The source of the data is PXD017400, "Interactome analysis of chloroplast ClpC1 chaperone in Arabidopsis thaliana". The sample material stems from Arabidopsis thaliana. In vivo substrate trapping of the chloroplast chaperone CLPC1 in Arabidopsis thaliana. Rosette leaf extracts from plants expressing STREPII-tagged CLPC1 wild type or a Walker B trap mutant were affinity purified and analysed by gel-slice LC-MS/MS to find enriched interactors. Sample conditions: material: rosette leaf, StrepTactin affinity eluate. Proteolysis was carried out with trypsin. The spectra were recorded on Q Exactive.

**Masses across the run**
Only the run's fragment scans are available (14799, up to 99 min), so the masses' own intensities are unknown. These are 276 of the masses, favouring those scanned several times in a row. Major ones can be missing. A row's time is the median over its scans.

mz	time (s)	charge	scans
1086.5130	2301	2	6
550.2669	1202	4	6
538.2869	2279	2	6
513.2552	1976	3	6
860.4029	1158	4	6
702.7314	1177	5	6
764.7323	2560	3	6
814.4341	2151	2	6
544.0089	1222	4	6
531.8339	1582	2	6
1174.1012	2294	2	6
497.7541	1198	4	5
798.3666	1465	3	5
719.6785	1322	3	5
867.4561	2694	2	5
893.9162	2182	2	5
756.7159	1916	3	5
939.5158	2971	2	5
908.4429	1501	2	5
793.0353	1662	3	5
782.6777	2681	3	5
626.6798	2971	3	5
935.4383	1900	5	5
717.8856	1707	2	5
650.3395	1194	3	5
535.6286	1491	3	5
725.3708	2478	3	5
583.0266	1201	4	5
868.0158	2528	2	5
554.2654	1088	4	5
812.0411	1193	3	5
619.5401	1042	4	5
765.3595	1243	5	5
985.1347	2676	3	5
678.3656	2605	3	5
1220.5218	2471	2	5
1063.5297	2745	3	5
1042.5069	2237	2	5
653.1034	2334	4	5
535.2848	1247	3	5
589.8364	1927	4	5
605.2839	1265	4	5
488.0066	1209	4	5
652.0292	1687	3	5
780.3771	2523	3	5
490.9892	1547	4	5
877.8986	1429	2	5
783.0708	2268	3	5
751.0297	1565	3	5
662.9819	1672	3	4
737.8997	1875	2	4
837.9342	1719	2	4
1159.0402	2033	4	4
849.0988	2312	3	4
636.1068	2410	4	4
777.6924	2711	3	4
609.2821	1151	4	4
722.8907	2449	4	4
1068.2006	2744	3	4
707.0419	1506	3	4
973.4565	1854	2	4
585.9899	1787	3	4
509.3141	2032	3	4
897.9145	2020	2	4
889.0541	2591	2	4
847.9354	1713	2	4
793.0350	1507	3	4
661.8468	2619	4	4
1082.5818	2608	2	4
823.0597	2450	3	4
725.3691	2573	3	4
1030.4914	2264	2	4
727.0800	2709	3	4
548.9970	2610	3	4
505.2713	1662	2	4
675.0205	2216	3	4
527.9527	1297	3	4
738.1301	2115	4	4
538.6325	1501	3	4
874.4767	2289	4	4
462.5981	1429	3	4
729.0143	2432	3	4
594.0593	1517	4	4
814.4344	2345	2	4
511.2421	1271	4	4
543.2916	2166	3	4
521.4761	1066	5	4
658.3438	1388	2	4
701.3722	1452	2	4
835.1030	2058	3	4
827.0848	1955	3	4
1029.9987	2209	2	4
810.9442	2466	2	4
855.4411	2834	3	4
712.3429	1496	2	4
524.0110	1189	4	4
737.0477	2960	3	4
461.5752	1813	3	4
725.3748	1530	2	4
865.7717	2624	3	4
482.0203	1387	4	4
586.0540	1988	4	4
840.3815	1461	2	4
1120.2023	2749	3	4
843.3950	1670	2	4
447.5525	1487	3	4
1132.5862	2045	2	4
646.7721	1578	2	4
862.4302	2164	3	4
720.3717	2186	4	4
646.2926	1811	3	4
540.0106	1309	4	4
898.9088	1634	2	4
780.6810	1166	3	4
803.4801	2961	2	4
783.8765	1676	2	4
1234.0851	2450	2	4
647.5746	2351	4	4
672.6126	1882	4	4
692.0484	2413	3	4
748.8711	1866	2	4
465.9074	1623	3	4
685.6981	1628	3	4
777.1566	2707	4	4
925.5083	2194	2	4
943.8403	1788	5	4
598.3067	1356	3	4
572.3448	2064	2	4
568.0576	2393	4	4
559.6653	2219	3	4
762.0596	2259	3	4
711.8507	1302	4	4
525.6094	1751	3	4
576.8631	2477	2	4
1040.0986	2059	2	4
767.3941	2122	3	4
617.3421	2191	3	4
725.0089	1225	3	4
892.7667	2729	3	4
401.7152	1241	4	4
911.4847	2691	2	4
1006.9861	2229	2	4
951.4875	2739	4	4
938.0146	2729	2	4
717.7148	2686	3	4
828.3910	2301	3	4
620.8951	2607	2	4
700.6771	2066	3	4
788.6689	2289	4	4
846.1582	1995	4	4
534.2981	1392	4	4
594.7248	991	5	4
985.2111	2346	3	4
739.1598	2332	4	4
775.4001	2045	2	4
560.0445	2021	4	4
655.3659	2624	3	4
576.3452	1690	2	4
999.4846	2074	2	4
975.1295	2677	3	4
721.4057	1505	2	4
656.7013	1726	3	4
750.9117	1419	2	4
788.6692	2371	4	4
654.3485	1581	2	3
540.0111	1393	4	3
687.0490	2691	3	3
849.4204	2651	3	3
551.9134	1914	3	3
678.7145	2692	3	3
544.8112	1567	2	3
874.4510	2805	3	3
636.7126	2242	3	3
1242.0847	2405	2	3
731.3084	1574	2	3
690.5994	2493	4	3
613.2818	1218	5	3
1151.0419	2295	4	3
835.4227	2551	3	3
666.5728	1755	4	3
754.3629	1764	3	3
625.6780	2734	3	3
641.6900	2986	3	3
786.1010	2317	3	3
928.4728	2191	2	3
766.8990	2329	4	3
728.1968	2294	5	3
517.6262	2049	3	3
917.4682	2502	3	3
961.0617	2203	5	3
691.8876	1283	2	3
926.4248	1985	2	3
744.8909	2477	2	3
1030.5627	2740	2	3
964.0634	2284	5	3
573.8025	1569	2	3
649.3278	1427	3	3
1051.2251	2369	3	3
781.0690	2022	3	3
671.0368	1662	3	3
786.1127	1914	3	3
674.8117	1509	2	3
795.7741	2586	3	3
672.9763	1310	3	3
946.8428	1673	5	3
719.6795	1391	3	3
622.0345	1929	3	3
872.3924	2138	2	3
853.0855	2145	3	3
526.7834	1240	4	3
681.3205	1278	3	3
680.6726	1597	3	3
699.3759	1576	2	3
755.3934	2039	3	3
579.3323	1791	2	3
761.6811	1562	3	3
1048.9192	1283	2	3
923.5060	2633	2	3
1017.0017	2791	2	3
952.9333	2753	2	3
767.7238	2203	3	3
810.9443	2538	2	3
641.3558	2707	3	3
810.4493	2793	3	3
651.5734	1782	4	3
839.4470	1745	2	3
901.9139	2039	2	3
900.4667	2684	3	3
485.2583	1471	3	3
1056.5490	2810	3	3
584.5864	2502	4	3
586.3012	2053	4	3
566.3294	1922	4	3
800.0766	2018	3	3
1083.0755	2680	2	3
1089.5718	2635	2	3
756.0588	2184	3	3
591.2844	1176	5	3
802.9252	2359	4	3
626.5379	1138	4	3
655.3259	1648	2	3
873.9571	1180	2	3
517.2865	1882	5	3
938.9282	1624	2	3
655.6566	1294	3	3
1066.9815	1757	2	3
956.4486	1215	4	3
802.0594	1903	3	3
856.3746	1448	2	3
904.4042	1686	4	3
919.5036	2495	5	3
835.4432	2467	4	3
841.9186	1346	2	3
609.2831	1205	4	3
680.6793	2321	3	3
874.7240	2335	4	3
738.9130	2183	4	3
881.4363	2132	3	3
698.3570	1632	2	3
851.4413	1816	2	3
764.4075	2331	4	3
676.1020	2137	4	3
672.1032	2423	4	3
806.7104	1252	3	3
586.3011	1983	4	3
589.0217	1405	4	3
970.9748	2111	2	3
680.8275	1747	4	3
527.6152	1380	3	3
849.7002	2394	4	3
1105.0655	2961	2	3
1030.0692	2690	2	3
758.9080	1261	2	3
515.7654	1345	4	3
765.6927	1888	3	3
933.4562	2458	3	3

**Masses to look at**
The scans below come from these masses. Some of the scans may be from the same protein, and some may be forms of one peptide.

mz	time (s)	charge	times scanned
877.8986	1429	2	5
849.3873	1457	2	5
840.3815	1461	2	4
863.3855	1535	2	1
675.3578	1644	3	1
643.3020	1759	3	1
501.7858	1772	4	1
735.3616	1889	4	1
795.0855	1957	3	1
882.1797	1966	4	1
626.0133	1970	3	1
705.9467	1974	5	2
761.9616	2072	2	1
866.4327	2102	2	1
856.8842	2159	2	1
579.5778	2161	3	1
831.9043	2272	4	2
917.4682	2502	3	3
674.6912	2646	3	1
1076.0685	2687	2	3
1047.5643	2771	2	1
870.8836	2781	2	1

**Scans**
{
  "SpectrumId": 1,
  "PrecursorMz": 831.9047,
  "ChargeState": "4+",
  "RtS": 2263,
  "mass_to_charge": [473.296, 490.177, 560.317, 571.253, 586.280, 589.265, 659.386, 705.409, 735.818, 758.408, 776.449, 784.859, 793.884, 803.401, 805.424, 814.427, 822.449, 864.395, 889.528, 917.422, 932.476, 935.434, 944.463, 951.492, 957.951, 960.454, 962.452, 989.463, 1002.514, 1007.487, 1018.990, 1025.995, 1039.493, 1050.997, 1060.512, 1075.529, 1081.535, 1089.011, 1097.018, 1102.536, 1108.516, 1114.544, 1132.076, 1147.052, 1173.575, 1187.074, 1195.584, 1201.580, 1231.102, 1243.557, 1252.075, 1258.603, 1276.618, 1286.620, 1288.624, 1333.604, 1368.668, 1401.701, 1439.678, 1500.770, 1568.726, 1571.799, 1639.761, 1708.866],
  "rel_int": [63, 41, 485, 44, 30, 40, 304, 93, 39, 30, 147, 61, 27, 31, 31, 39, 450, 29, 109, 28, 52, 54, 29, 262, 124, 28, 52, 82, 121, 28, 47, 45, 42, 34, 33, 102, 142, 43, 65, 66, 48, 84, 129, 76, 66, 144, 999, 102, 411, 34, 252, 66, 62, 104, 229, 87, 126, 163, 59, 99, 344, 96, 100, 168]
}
Plausible peptides: {"GMVDSVFQAPMGTGTHHAVLSSYEYVSQGLR": "99%"}
Identified fragments:
560.317 → y5+
571.253 → b6-H2O+
589.265 → b6+
659.386 → y6+
805.424 → y7-NH3+
822.449 → y7+
864.395 → b8+
917.422 → b9-H2O+
935.434 → b9+
951.492 → y8+
962.452 → b19++
1002.514 → y18++
1018.990 → b20++
1081.535 → y20++
1097.018 → b22-H2O++
1114.544 → y9+
1147.052 → y21++
1187.074 → y22-NH3++
1195.584 → y22++
1201.580 → y10+
1231.102 → y23++
1243.557 → b24-NH3++
1252.075 → b24++
1286.620 → y24-NH3++
1288.624 → y11+
1333.604 → b25++
1368.668 → y25++
1401.701 → y12+
1500.770 → y13+
1571.799 → y14+
1708.866 → y15+

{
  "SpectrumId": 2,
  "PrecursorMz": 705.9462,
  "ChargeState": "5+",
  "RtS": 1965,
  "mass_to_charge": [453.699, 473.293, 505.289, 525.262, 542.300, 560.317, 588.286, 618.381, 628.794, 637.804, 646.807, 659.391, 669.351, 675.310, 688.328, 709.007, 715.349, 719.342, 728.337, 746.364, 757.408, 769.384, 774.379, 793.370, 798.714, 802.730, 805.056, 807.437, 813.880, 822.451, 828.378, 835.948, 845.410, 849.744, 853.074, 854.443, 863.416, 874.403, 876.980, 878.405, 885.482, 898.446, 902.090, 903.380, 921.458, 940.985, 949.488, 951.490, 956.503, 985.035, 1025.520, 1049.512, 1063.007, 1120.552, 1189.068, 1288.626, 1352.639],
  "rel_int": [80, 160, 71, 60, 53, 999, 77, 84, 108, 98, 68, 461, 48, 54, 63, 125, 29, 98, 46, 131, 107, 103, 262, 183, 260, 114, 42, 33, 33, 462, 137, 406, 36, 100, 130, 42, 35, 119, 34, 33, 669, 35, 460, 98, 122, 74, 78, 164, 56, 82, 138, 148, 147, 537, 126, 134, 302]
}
Compared with scan 1, the neutral mass is about 201.10 Da heavier. Shared peaks include scan 1's y5+, y6+, y7+, y8+ and y11+. Moved by the same mass, divided by the ion's charge: scan 1's b19++ to 1063.007 (b21++ here), b24++ to 1352.639 (b26++ here).
Plausible peptides: {"GKGMVDSVFQAPM(ox)GTGTHHAVLSSYEYVSQGLR": "90%"}
Identified fragments:
473.293 → y4+
525.262 → b10++
542.300 → y5-H2O+
560.317 → y5+
588.286 → b6+
659.391 → y6+
675.310 → b7+
709.007 → b21+++
774.379 → b8+
802.730 → y22+++
822.451 → y7+
902.090 → b26+++
921.458 → b9+
951.490 → y8+
1049.512 → b10+
1063.007 → b21++
1120.552 → b11+
1288.626 → y11+
1352.639 → b26++

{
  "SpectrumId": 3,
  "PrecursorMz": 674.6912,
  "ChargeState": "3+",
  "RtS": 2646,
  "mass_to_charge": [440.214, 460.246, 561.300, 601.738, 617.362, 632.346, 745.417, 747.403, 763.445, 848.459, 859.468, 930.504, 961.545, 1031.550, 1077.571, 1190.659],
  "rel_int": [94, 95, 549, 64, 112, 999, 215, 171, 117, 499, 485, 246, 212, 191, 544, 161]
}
Plausible peptides: {"VSLADALTGYTANIATLDGR": "90%"}
Identified fragments:
460.246 → y4+
561.300 → y5+
632.346 → y6+
745.417 → y7+
859.468 → y8+
930.504 → y9+
1031.550 → y10+

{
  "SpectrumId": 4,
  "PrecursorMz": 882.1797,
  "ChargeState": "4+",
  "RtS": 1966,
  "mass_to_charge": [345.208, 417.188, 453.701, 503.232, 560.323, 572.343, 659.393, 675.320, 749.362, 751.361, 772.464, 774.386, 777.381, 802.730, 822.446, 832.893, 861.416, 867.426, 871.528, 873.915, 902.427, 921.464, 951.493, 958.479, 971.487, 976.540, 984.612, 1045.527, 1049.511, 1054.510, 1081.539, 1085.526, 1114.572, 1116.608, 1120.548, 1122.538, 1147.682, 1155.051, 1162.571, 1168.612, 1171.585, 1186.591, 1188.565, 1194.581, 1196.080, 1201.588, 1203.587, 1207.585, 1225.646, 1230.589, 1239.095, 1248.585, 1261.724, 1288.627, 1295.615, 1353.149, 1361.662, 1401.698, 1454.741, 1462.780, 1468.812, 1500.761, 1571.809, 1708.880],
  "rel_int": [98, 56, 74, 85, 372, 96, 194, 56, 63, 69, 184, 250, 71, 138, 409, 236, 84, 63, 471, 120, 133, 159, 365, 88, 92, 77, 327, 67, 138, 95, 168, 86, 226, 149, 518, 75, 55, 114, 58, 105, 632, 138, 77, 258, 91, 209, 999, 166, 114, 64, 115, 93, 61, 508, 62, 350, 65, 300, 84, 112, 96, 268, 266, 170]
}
Same neutral mass as scan 2, in a different charge state and at about the same time. Recurring here: that scan's b10+, b11+, y5+, y6+, y7+, y8+, y11+ and y22+++.
Plausible peptides: {"GKGMVDSVFQAPM(ox)GTGTHHAVLSSYEYVSQGLR": "99%"}
Identified fragments:
560.323 → y5+
659.393 → y6+
675.320 → b7+
774.386 → b8+
802.730 → y22+++
822.446 → y7+
921.464 → b9+
951.493 → y8+
1049.511 → b10+
1081.539 → y20++
1114.572 → y9+
1120.548 → b11+
1155.051 → y21++
1171.585 → y22-CH4SO++
1194.581 → y22-H2O++
1201.588 → y10+
1203.587 → y22++
1230.589 → y23-NH3++
1239.095 → y23++
1288.627 → y11+
1401.698 → y12+
1500.761 → y13+
1571.809 → y14+
1708.880 → y15+

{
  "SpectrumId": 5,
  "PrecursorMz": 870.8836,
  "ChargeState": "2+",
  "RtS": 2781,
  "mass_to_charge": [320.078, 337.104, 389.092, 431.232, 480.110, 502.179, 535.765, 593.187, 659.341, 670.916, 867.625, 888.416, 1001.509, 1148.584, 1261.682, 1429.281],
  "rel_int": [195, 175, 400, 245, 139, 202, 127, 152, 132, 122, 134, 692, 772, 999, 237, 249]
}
Plausible peptides: {"(fo)-MC(cam)C(cam)LFINDLDAGAGR": "85%"}
Identified fragments:
320.078 → b2+
431.232 → y5+
480.110 → b3+
593.187 → b4+
659.341 → y7+
888.416 → y9+
1001.509 → y10+
1148.584 → y11+

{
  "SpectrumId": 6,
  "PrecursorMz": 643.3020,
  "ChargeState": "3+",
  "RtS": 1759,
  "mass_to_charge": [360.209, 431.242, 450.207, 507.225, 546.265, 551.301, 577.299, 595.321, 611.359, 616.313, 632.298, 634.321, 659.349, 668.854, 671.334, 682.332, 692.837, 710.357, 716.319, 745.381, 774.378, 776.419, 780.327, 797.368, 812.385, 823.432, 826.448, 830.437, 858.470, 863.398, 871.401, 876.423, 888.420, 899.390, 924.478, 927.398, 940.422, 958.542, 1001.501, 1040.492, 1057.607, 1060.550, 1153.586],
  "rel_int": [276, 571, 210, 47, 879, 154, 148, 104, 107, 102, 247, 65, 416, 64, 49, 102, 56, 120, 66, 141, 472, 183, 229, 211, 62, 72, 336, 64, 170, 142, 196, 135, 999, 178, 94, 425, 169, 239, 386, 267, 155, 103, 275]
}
Plausible peptides: {"GK(me)M(ox)C(cam)C(cam)LFINDLDAGAGR": "40%"}
Identified fragments:
431.242 → y5+
546.265 → y6+
659.349 → y7+
774.378 → y8+
780.327 → b6+
863.398 → b7-CH4SO+
871.401 → y9-NH3+
888.420 → y9+
927.398 → b7+
1001.501 → y10+
1040.492 → b8+

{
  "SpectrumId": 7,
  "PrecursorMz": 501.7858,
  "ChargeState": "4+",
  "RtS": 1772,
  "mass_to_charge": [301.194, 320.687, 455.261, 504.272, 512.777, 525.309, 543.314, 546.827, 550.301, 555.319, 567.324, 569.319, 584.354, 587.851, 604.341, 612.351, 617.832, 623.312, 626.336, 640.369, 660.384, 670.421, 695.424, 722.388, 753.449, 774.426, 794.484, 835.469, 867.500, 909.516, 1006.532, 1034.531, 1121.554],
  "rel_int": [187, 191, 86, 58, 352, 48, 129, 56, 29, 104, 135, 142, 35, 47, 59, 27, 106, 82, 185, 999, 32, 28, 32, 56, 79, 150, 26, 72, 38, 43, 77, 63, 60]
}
Plausible peptides: {"KGGPNLKVDDLNLPEIGPK": "99%"}
Identified fragments:
320.687 → y6++
455.261 → b9++
512.777 → b10++
525.309 → y5-H2O+
543.314 → y5+
550.301 → b6-NH3+
567.324 → b6+
569.319 → b11++
617.832 → b12-NH3++
626.336 → b12++
640.369 → y6+
695.424 → b7+
722.388 → b14-H2O++
753.449 → y7+
794.484 → b8+
867.500 → y8+
909.516 → b9+
1006.532 → b10-H2O+

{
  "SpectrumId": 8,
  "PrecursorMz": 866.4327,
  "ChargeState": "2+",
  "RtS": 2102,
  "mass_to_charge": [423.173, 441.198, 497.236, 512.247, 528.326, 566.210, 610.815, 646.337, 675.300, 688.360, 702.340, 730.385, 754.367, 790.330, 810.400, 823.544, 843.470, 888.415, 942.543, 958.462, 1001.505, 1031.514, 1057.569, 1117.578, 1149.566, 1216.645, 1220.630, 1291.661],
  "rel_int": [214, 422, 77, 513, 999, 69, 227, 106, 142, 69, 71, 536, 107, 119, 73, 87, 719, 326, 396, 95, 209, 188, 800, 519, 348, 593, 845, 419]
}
Plausible peptides: {"(pyro)-QISEAYDVLSDPQKR": "99%"}
Identified fragments:
441.198 → b4+
528.326 → y4+
610.815 → y10++
646.337 → y11++
675.300 → b6+
702.340 → y12-NH3++
730.385 → y6+
754.367 → y13++
790.330 → b7+
843.470 → y7+
942.543 → y8+
1057.569 → y9+
1220.630 → y10+
1291.661 → y11+

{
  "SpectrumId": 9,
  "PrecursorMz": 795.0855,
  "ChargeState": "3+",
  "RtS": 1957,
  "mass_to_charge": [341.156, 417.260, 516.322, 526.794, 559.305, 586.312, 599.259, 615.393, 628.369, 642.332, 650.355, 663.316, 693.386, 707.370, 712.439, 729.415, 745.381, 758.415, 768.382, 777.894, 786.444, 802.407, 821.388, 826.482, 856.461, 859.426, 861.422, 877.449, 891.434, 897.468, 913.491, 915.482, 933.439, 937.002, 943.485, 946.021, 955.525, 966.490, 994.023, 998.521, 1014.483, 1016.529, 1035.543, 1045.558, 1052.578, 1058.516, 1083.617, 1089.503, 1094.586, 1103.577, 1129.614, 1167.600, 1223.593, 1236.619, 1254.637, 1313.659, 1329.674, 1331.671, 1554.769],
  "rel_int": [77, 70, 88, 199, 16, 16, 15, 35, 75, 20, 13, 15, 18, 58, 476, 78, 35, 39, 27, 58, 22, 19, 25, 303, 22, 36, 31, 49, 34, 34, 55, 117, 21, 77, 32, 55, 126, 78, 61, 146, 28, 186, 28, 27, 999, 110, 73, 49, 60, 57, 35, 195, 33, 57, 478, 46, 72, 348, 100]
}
Plausible peptides: {"GLKDTITGETLSDPENPVVLER": "99%"}
Identified fragments:
516.322 → y4+
526.794 → y9++
628.369 → b6+
712.439 → y6+
729.415 → b7+
786.444 → b8+
826.482 → y7+
897.468 → b9-H2O+
915.482 → b9+
955.525 → y8+
998.521 → b10-H2O+
1016.529 → b10+
1035.543 → y9-NH3+
1052.578 → y9+
1129.614 → b11+
1167.600 → y10+
1236.619 → y11-H2O+
1254.637 → y11+
1313.659 → b13-H2O+
1331.671 → b13+

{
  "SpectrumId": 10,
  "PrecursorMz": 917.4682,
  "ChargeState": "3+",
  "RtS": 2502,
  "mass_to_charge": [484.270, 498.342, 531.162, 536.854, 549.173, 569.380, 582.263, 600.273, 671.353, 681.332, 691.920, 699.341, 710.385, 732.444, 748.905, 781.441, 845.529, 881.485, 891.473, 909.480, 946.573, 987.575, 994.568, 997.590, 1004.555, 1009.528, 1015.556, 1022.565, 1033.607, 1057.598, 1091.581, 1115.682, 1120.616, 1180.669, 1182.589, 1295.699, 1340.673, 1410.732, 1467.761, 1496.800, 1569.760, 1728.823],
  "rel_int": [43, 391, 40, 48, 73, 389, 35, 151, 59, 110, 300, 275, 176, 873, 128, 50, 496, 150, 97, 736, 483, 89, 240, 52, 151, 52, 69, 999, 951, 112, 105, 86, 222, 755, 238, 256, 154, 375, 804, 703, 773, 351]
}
Plausible peptides: {"EENARVPIIC(cam)TGN(deam)DFSTLYAPLIR": "98%"}
Identified fragments:
498.342 → y4+
569.380 → y5+
582.263 → b5-H2O+
600.273 → b5+
671.353 → a6+
681.332 → b6-H2O+
699.341 → b6+
732.444 → y6+
845.529 → y7+
881.485 → a8+
891.473 → b8-H2O+
909.480 → b8+
946.573 → y8+
994.568 → a9+
1004.555 → b9-H2O+
1022.565 → b9+
1033.607 → y9+
1180.669 → y10+
1182.589 → b10+
1295.699 → y11+
1340.673 → b12+
1410.732 → y12+
1467.761 → y13+
1728.823 → y15+

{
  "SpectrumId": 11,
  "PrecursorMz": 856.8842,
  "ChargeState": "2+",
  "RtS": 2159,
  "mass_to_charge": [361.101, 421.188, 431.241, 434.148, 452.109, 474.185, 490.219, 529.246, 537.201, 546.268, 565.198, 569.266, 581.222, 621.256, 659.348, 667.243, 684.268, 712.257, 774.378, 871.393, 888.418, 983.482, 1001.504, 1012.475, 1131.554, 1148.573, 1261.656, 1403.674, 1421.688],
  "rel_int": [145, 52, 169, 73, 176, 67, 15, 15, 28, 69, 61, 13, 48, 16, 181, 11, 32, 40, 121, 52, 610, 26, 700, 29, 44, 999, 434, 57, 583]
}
Compared with scan 5, this peptide measures about 28.00 Da lighter. Recurring here: scan 5's y5+, y7+, y9+, y10+ and y11+. Moved by the same mass: that scan's b3+ to 452.109, b4+ to 565.198.
Plausible peptides: {"MC(cam)C(cam)LFINDLDAGAGR": "99%"}
Identified fragments:
421.188 → internal C(cam)LF
431.241 → y5+
452.109 → b3+
537.201 → a4+
546.268 → y6+
565.198 → b4+
581.222 → internal C(cam)C(cam)LF
659.348 → y7+
684.268 → a5+
712.257 → b5+
774.378 → y8+
871.393 → y9-NH3+
888.418 → y9+
983.482 → y10-H2O+
1001.504 → y10+
1131.554 → y11-NH3+
1148.573 → y11+
1261.656 → y12+
1403.674 → y13-H2O+
1421.688 → y13+

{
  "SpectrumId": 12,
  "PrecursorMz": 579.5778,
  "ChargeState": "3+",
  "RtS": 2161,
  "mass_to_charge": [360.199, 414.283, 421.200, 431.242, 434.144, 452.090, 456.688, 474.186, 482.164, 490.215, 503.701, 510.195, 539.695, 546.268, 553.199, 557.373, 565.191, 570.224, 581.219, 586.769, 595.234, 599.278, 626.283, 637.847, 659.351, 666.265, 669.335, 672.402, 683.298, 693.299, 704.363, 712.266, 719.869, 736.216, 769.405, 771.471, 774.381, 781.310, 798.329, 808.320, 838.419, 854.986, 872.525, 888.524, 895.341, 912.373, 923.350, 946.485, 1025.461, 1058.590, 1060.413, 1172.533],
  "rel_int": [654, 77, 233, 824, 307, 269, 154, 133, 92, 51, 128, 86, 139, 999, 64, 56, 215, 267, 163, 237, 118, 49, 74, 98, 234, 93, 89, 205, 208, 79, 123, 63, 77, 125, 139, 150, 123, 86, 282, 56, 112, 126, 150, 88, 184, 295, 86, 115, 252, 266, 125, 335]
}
Compared with scan 11, the neutral mass is about 23.96 Da heavier. Recurring here: that scan's b4+, b5+, y5+, y6+ and y7+. Moved by the same mass: scan 11's y8+ to 798.329, y9+ to 912.373, y10+ to 1025.461, y11+ to 1172.533.
Plausible peptides: {"MC(cam)C(cam)LFINDLDAGAGR, carrying an aluminium ion in place of three protons (+23.958 Da) at an undetermined site": "90%"}
Identified fragments:
360.199 → y4+
431.242 → y5+
456.688 → y9++
546.268 → y6+
565.191 → b4+
581.219 → internal C(cam)C(cam)LF
586.769 → y11++
659.351 → y7+
712.266 → b5+
781.310 → y8-NH3+
798.329 → y8+
895.341 → y9-NH3+
912.373 → y9+
1025.461 → y10+
1172.533 → y11+

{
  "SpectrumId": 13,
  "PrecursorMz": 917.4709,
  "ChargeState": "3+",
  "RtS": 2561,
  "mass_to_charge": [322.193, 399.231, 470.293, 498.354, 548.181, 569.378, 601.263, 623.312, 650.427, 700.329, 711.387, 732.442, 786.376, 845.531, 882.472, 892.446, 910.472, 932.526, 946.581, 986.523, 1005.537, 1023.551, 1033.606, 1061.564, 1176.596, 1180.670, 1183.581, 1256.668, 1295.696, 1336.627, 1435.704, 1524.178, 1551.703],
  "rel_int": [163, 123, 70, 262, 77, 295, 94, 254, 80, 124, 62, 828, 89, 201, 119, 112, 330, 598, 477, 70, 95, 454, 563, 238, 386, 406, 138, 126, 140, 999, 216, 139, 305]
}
The same precursor as scan 10. A modification may sit on another residue here, which would move the fragments between the two sites. Shared peaks include scan 10's y5+, y6+, y7+, y8+, y9+, y10+ and y11+.
Plausible peptides: {"EEN(deam)ARVPIIC(cam)TGNDFSTLYAPLIR": "90%"}
Identified fragments:
569.378 → y5+
601.263 → b5+
700.329 → b6+
732.442 → y6+
845.531 → y7+
882.472 → a8+
892.446 → b8-H2O+
910.472 → b8+
946.581 → y8+
1005.537 → b9-H2O+
1023.551 → b9+
1033.606 → y9+
1180.670 → y10+
1183.581 → b10+
1295.696 → y11+

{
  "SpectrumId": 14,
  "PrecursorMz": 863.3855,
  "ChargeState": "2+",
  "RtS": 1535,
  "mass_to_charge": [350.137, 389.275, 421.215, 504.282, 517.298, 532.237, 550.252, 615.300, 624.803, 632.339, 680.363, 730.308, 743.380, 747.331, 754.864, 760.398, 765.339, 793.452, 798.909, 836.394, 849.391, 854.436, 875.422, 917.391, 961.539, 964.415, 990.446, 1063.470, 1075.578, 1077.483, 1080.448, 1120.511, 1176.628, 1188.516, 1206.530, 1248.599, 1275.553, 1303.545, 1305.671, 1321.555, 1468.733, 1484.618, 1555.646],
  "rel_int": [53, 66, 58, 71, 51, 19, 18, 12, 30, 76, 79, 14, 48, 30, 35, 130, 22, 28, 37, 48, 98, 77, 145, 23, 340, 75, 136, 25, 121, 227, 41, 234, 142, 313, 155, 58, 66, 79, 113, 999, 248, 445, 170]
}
Plausible peptides: {"GLAYDT(fo)SDDQQDITR": "90%"}
Identified fragments:
350.137 → internal AYD
504.282 → y4+
632.339 → y5+
743.380 → y6-NH3+
760.398 → y6+
875.422 → y7+
990.446 → y8+
1077.483 → y9+
1188.516 → y10-H2O+
1206.530 → y10+
1303.545 → y11-H2O+
1321.555 → y11+
1484.618 → y12+
1555.646 → y13+

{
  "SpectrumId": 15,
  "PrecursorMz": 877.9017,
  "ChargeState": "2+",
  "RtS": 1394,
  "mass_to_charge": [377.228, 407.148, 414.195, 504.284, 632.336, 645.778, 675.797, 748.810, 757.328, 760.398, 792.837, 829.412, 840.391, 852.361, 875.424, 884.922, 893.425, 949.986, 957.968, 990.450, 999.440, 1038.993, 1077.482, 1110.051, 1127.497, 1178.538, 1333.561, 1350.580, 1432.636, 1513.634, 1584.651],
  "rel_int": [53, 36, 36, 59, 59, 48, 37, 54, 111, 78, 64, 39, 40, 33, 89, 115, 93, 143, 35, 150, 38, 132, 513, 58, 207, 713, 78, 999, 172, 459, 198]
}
Against scan 14, the neutral mass is about 29.03 Da heavier. The peaks in common include scan 14's y4+, y5+, y6+, y7+, y8+ and y9+. Moved by the same mass: that scan's y11+ to 1350.580, y12+ to 1513.634, y13+ to 1584.651.
Plausible peptides: {"GLAYD(cam)TSDDQQDITR": "90%"}
Identified fragments:
504.284 → y4+
632.336 → y5+
675.797 → y11++
748.810 → y12-NH3++
757.328 → y12++
760.398 → y6+
792.837 → y13++
840.391 → y14-H2O++
875.424 → y7+
990.450 → y8+
1077.482 → y9+
1178.538 → y10+
1333.561 → y11-NH3+
1350.580 → y11+
1513.634 → y12+
1584.651 → y13+

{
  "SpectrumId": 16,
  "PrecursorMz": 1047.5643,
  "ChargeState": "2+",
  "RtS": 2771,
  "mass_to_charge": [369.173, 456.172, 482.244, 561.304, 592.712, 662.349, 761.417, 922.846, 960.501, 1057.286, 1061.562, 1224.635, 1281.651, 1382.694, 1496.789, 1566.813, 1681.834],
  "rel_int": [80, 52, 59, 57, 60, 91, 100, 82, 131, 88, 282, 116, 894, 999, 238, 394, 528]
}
Plausible peptides: {"ISLVDALTGYTAQVTTLDGR": "99%"}
Identified fragments:
561.304 → y5+
662.349 → y6+
761.417 → y7+
960.501 → y9+
1061.562 → y10+
1224.635 → y11+
1281.651 → y12+
1382.694 → y13+
1566.813 → y15+
1681.834 → y16+

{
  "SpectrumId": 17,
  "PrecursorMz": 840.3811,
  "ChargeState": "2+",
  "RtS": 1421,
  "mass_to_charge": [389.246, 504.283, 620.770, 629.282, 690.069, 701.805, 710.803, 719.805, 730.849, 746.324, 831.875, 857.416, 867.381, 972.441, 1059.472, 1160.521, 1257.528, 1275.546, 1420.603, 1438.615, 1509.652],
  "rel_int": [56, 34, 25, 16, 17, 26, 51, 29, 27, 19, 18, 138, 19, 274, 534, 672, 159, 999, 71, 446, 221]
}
Relative to scan 15, this peptide measures about 75.04 Da lighter. Recurring here: that scan's y4+. Shifted by that mass, divided by the ion's charge: that scan's y11+ to 1275.546, y12+ to 1438.615, y12++ to 719.805.
Plausible peptides: {"GLAYDTSDD(-h2o)QQDITR": "75%", "GLAYDTSDDQQD(-h2o)ITR": "5%"}
Identified fragments (best match):
504.283 → y4+
710.803 → y12-H2O++
719.805 → y12++
746.324 → y13-H2O++
831.875 → parent-NH3++
857.416 → y7+
972.441 → y8+
1059.472 → y9+
1160.521 → y10+
1257.528 → y11-H2O+
1275.546 → y11+
1420.603 → y12-H2O+
1438.615 → y12+
1509.652 → y13+

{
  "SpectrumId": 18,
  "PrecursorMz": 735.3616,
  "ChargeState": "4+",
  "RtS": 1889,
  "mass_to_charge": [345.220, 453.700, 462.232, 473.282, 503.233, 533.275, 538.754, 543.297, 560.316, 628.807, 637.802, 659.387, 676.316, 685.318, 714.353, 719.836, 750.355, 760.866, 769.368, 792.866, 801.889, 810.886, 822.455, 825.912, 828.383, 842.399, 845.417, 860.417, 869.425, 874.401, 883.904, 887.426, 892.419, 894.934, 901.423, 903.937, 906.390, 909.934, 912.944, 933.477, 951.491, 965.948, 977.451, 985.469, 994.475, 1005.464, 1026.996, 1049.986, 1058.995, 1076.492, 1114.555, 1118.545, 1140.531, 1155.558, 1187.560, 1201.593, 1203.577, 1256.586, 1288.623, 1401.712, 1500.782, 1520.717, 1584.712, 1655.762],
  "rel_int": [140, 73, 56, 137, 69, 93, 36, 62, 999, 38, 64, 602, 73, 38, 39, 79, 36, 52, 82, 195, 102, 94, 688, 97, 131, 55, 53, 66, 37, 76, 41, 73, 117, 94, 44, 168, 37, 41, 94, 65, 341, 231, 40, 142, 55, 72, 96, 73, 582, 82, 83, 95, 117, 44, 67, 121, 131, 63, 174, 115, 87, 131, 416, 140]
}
Against scan 4, the neutral mass is about 587.27 Da lighter. Recurring here: that scan's y7+, y8+, y9+, y10+, y11+, y12+, y13+ and y22++. Shifted by that mass: that scan's b10+ to 462.232 (b4+ here), b11+ to 533.275 (b5+ here).
Plausible peptides: {"SVFQAPM(ox)GTGTHHAVLSSYEYVSQGLR": "98%"}
Identified fragments:
345.220 → y3+
462.232 → b4+
473.282 → y4+
533.275 → b5+
543.297 → y5-NH3+
560.316 → y5+
659.387 → y6+
719.836 → b14++
760.866 → b15-NH3++
769.368 → b15++
822.455 → y7+
825.912 → b16++
860.417 → b17-H2O++
869.425 → b17++
903.937 → b18-H2O++
912.944 → b18++
933.477 → y8-H2O+
951.491 → y8+
985.469 → b19-H2O++
994.475 → b19++
1049.986 → b20-H2O++
1058.995 → b20++
1076.492 → b11-NH3+
1114.555 → y9+
1140.531 → b21++
1201.593 → y10+
1203.577 → y22++
1288.623 → y11+
1401.712 → y12+
1500.782 → y13+
1520.717 → b15-NH3+

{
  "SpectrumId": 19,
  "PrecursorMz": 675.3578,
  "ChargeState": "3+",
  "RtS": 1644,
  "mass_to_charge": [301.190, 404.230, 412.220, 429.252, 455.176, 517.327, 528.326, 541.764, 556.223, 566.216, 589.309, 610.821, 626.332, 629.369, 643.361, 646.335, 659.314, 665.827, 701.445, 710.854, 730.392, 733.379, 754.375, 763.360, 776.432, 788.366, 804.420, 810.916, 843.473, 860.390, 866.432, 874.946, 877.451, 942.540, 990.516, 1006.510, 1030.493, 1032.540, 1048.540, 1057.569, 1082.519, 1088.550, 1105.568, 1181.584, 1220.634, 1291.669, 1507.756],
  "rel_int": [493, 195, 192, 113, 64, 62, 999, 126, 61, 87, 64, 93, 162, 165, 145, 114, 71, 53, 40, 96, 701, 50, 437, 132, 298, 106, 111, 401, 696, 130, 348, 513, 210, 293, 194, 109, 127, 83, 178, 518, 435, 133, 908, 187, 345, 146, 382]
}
Compared with scan 8, the neutral mass is about 292.20 Da heavier. The peaks in common include that scan's y7+, y8+, y9+, y10+, y10++, y11+, y11++ and y13++. Moved by the same mass: that scan's b7+ to 1082.519 (b9+ here).
Plausible peptides: {"FKQISEAYDVLSDPQKR": "99%"}
Identified fragments:
404.230 → b3+
528.326 → y4+
541.764 → b9++
610.821 → y10++
626.332 → y5-NH3+
643.361 → y5+
646.335 → y11++
710.854 → y12++
730.392 → y6+
733.379 → b6+
754.375 → y13++
776.432 → a7+
804.420 → b7+
810.916 → y14++
843.473 → y7+
866.432 → y15-NH3++
874.946 → y15++
942.540 → y8+
1057.569 → y9+
1082.519 → b9+
1181.584 → b10+
1220.634 → y10+
1291.669 → y11+
1507.756 → y13+

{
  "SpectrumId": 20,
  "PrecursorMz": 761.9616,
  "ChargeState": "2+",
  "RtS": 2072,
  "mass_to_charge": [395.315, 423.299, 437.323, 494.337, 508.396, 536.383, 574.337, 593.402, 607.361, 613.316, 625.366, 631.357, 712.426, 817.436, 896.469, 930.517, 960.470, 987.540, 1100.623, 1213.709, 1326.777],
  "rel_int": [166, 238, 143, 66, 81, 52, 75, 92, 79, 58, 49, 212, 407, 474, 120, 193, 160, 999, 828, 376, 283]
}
Plausible peptides: {"VPLILGIWGGKGQGK": "99%"}
Identified fragments:
423.299 → b4+
494.337 → internal PLILG
536.383 → b5+
574.337 → y6+
593.402 → b6+
607.361 → y12++
631.357 → y7+
712.426 → y14++
817.436 → y8+
930.517 → y9+
987.540 → y10+
1100.623 → y11+
1213.709 → y12+
1326.777 → y13+

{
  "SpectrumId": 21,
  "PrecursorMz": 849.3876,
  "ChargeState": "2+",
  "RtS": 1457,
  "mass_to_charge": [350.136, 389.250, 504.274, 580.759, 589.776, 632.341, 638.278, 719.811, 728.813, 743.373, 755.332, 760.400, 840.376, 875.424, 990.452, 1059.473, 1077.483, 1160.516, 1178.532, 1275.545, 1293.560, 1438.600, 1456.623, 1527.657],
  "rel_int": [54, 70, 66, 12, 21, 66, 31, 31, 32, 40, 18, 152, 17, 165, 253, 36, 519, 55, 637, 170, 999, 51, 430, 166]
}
Compared with scan 15, the neutral mass is about 57.03 Da lighter. The peaks in common include that scan's y4+, y5+, y6+, y7+, y8+, y9+ and y10+. Shifted by that mass, divided by the ion's charge: that scan's y11+ to 1293.560, y12+ to 1456.623, y12++ to 728.813.
Plausible peptides: {"GLAYDTSDDQQDITR": "99%"}
Identified fragments:
350.136 → internal AYD
389.250 → y3+
504.274 → y4+
580.759 → y10-H2O++
589.776 → y10++
632.341 → y5+
638.278 → y11-H2O++
719.811 → y12-H2O++
728.813 → y12++
743.373 → y6-NH3+
755.332 → y13-H2O++
760.400 → y6+
840.376 → parent-H2O++
875.424 → y7+
990.452 → y8+
1059.473 → y9-H2O+
1077.483 → y9+
1160.516 → y10-H2O+
1178.532 → y10+
1275.545 → y11-H2O+
1293.560 → y11+
1438.600 → y12-H2O+
1456.623 → y12+
1527.657 → y13+

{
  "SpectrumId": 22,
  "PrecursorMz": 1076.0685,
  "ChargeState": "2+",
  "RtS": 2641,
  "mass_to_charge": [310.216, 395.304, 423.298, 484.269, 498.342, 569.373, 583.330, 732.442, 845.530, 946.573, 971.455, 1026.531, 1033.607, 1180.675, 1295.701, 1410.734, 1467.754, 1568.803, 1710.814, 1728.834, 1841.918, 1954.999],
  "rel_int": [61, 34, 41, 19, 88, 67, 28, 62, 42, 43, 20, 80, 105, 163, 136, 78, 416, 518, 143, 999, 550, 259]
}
Compared with scan 10, the neutral mass is about 599.26 Da lighter. The peaks in common include that scan's y7+, y8+, y9+, y10+, y11+, y12+, y13+ and y15+. Moved by the same mass: that scan's b8+ to 310.216 (b3+ here), b9+ to 423.298 (b4+ here), b10+ to 583.330 (b5+ here).
Plausible peptides: {"VPIIC(cam)TGN(deam)DFSTLYAPLIR": "99%"}
Identified fragments:
310.216 → b3+
395.304 → a4+
423.298 → b4+
498.342 → y4+
583.330 → b5+
732.442 → y6+
845.530 → y7+
946.573 → y8+
971.455 → b9+
1026.531 → y18++
1033.607 → y9+
1180.675 → y10+
1295.701 → y11+
1410.734 → y12+
1467.754 → y13+
1568.803 → y14+
1710.814 → y15-H2O+
1728.834 → y15+
1841.918 → y16+
1954.999 → y17+

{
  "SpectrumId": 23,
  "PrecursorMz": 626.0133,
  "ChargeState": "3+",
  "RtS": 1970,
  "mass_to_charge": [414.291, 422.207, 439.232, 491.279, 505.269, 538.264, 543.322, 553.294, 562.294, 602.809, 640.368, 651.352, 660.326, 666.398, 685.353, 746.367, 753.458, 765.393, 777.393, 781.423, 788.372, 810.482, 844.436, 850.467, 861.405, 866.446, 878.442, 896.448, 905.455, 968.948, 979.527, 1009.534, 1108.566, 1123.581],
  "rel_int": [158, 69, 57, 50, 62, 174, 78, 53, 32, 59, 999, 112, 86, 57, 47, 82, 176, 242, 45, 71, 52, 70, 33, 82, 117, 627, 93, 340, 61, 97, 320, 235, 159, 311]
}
Compared with scan 7, the neutral mass is about 128.10 Da lighter. Shared peaks include scan 7's y5+, y6+ and y7+. Moved by the same mass, divided by the ion's charge: scan 7's b6+ to 439.232 (b5+ here), b8+ to 666.398 (b7+ here), b9+ to 781.423 (b8+ here), b11++ to 505.269 (b10++ here), b12++ to 562.294 (b11++ here).
Plausible peptides: {"GGPNLKVDDLNLPEIGPK": "90%"}
Identified fragments:
422.207 → b5-NH3+
439.232 → b5+
505.269 → b10++
543.322 → y5+
553.294 → b11-H2O++
562.294 → b11++
640.368 → y6+
666.398 → b7+
753.458 → y7+
781.423 → b8+
850.467 → y8-NH3+
878.442 → b9-H2O+
896.448 → b9+
1009.534 → b10+
1123.581 → b11+
Probably mixed in: AAELTNLFESR, 2+, precursor 625.82. Ions: y4+ 538.264, y5+ 651.352, y6+ 765.393, y7+ 866.446, y8+ 979.527, y9+ 1108.566

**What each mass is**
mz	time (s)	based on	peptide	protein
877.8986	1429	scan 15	GLAYD(cam)TSDDQQDITR	RCA
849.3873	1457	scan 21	GLAYDTSDDQQDITR	RCA
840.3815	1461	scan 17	GLAYDTSDD(-h2o)QQDITR (site uncertain)	RCA
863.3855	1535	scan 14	GLAYDT(fo)SDDQQDITR	RCA
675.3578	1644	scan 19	FKQISEAYDVLSDPQKR	hypothetical protein (A0A178V4Q1)
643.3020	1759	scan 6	GK(me)M(ox)C(cam)C(cam)LFINDLDAGAGR (only a guess)	RCA, if the peptide is right
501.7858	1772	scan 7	KGGPNLKVDDLNLPEIGPK	DAPF
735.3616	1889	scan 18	SVFQAPM(ox)GTGTHHAVLSSYEYVSQGLR	RCA
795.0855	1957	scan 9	GLKDTITGETLSDPENPVVLER	CPEFG
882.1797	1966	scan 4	GKGMVDSVFQAPM(ox)GTGTHHAVLSSYEYVSQGLR	RCA
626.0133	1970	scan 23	GGPNLKVDDLNLPEIGPK	DAPF
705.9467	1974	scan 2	GKGMVDSVFQAPM(ox)GTGTHHAVLSSYEYVSQGLR	RCA
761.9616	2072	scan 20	VPLILGIWGGKGQGK	RCA
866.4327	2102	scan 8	(pyro)-QISEAYDVLSDPQKR	hypothetical protein (A0A178V4Q1)
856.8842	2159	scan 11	MC(cam)C(cam)LFINDLDAGAGR	RCA
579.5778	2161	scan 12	MC(cam)C(cam)LFINDLDAGAGR plus an aluminium ion in place of three protons (+23.958 Da), site not determined	RCA
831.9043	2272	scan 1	GMVDSVFQAPMGTGTHHAVLSSYEYVSQGLR	RCA
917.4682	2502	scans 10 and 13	EENARVPIIC(cam)TGN(deam)DFSTLYAPLIR	RCA
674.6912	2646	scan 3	VSLADALTGYTANIATLDGR	hypothetical protein (A0A178V4Q1)
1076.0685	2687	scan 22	VPIIC(cam)TGN(deam)DFSTLYAPLIR	RCA
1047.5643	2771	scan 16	ISLVDALTGYTAQVTTLDGR	a variant or close relative of hypothetical protein (A0A178V4Q1)
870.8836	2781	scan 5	(fo)-MC(cam)C(cam)LFINDLDAGAGR	RCA

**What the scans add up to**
- Scans 1, 2, 4, 5, 10, 11, 12, 13, 14, 15, 17, 18, 20, 21 and 22: 8 peptides of Ribulose bisphosphate carboxylase/oxygenase activase, chloroplastic (RCA, P10896). These scans cover residues 73-120, 157-171, 222-236 and 273-296 of its 474 residues. Scan 6 may belong here too.
- Scans 3, 8, 16 and 19: 4 peptides of hypothetical protein (At4g28480, A0A178V4Q1) or of its close relatives.
- Scans 7 and 23: 2 peptides of Diaminopimelate epimerase, chloroplastic (DAPF, Q9LFG2). These scans cover residues 248-266 of its 362 residues.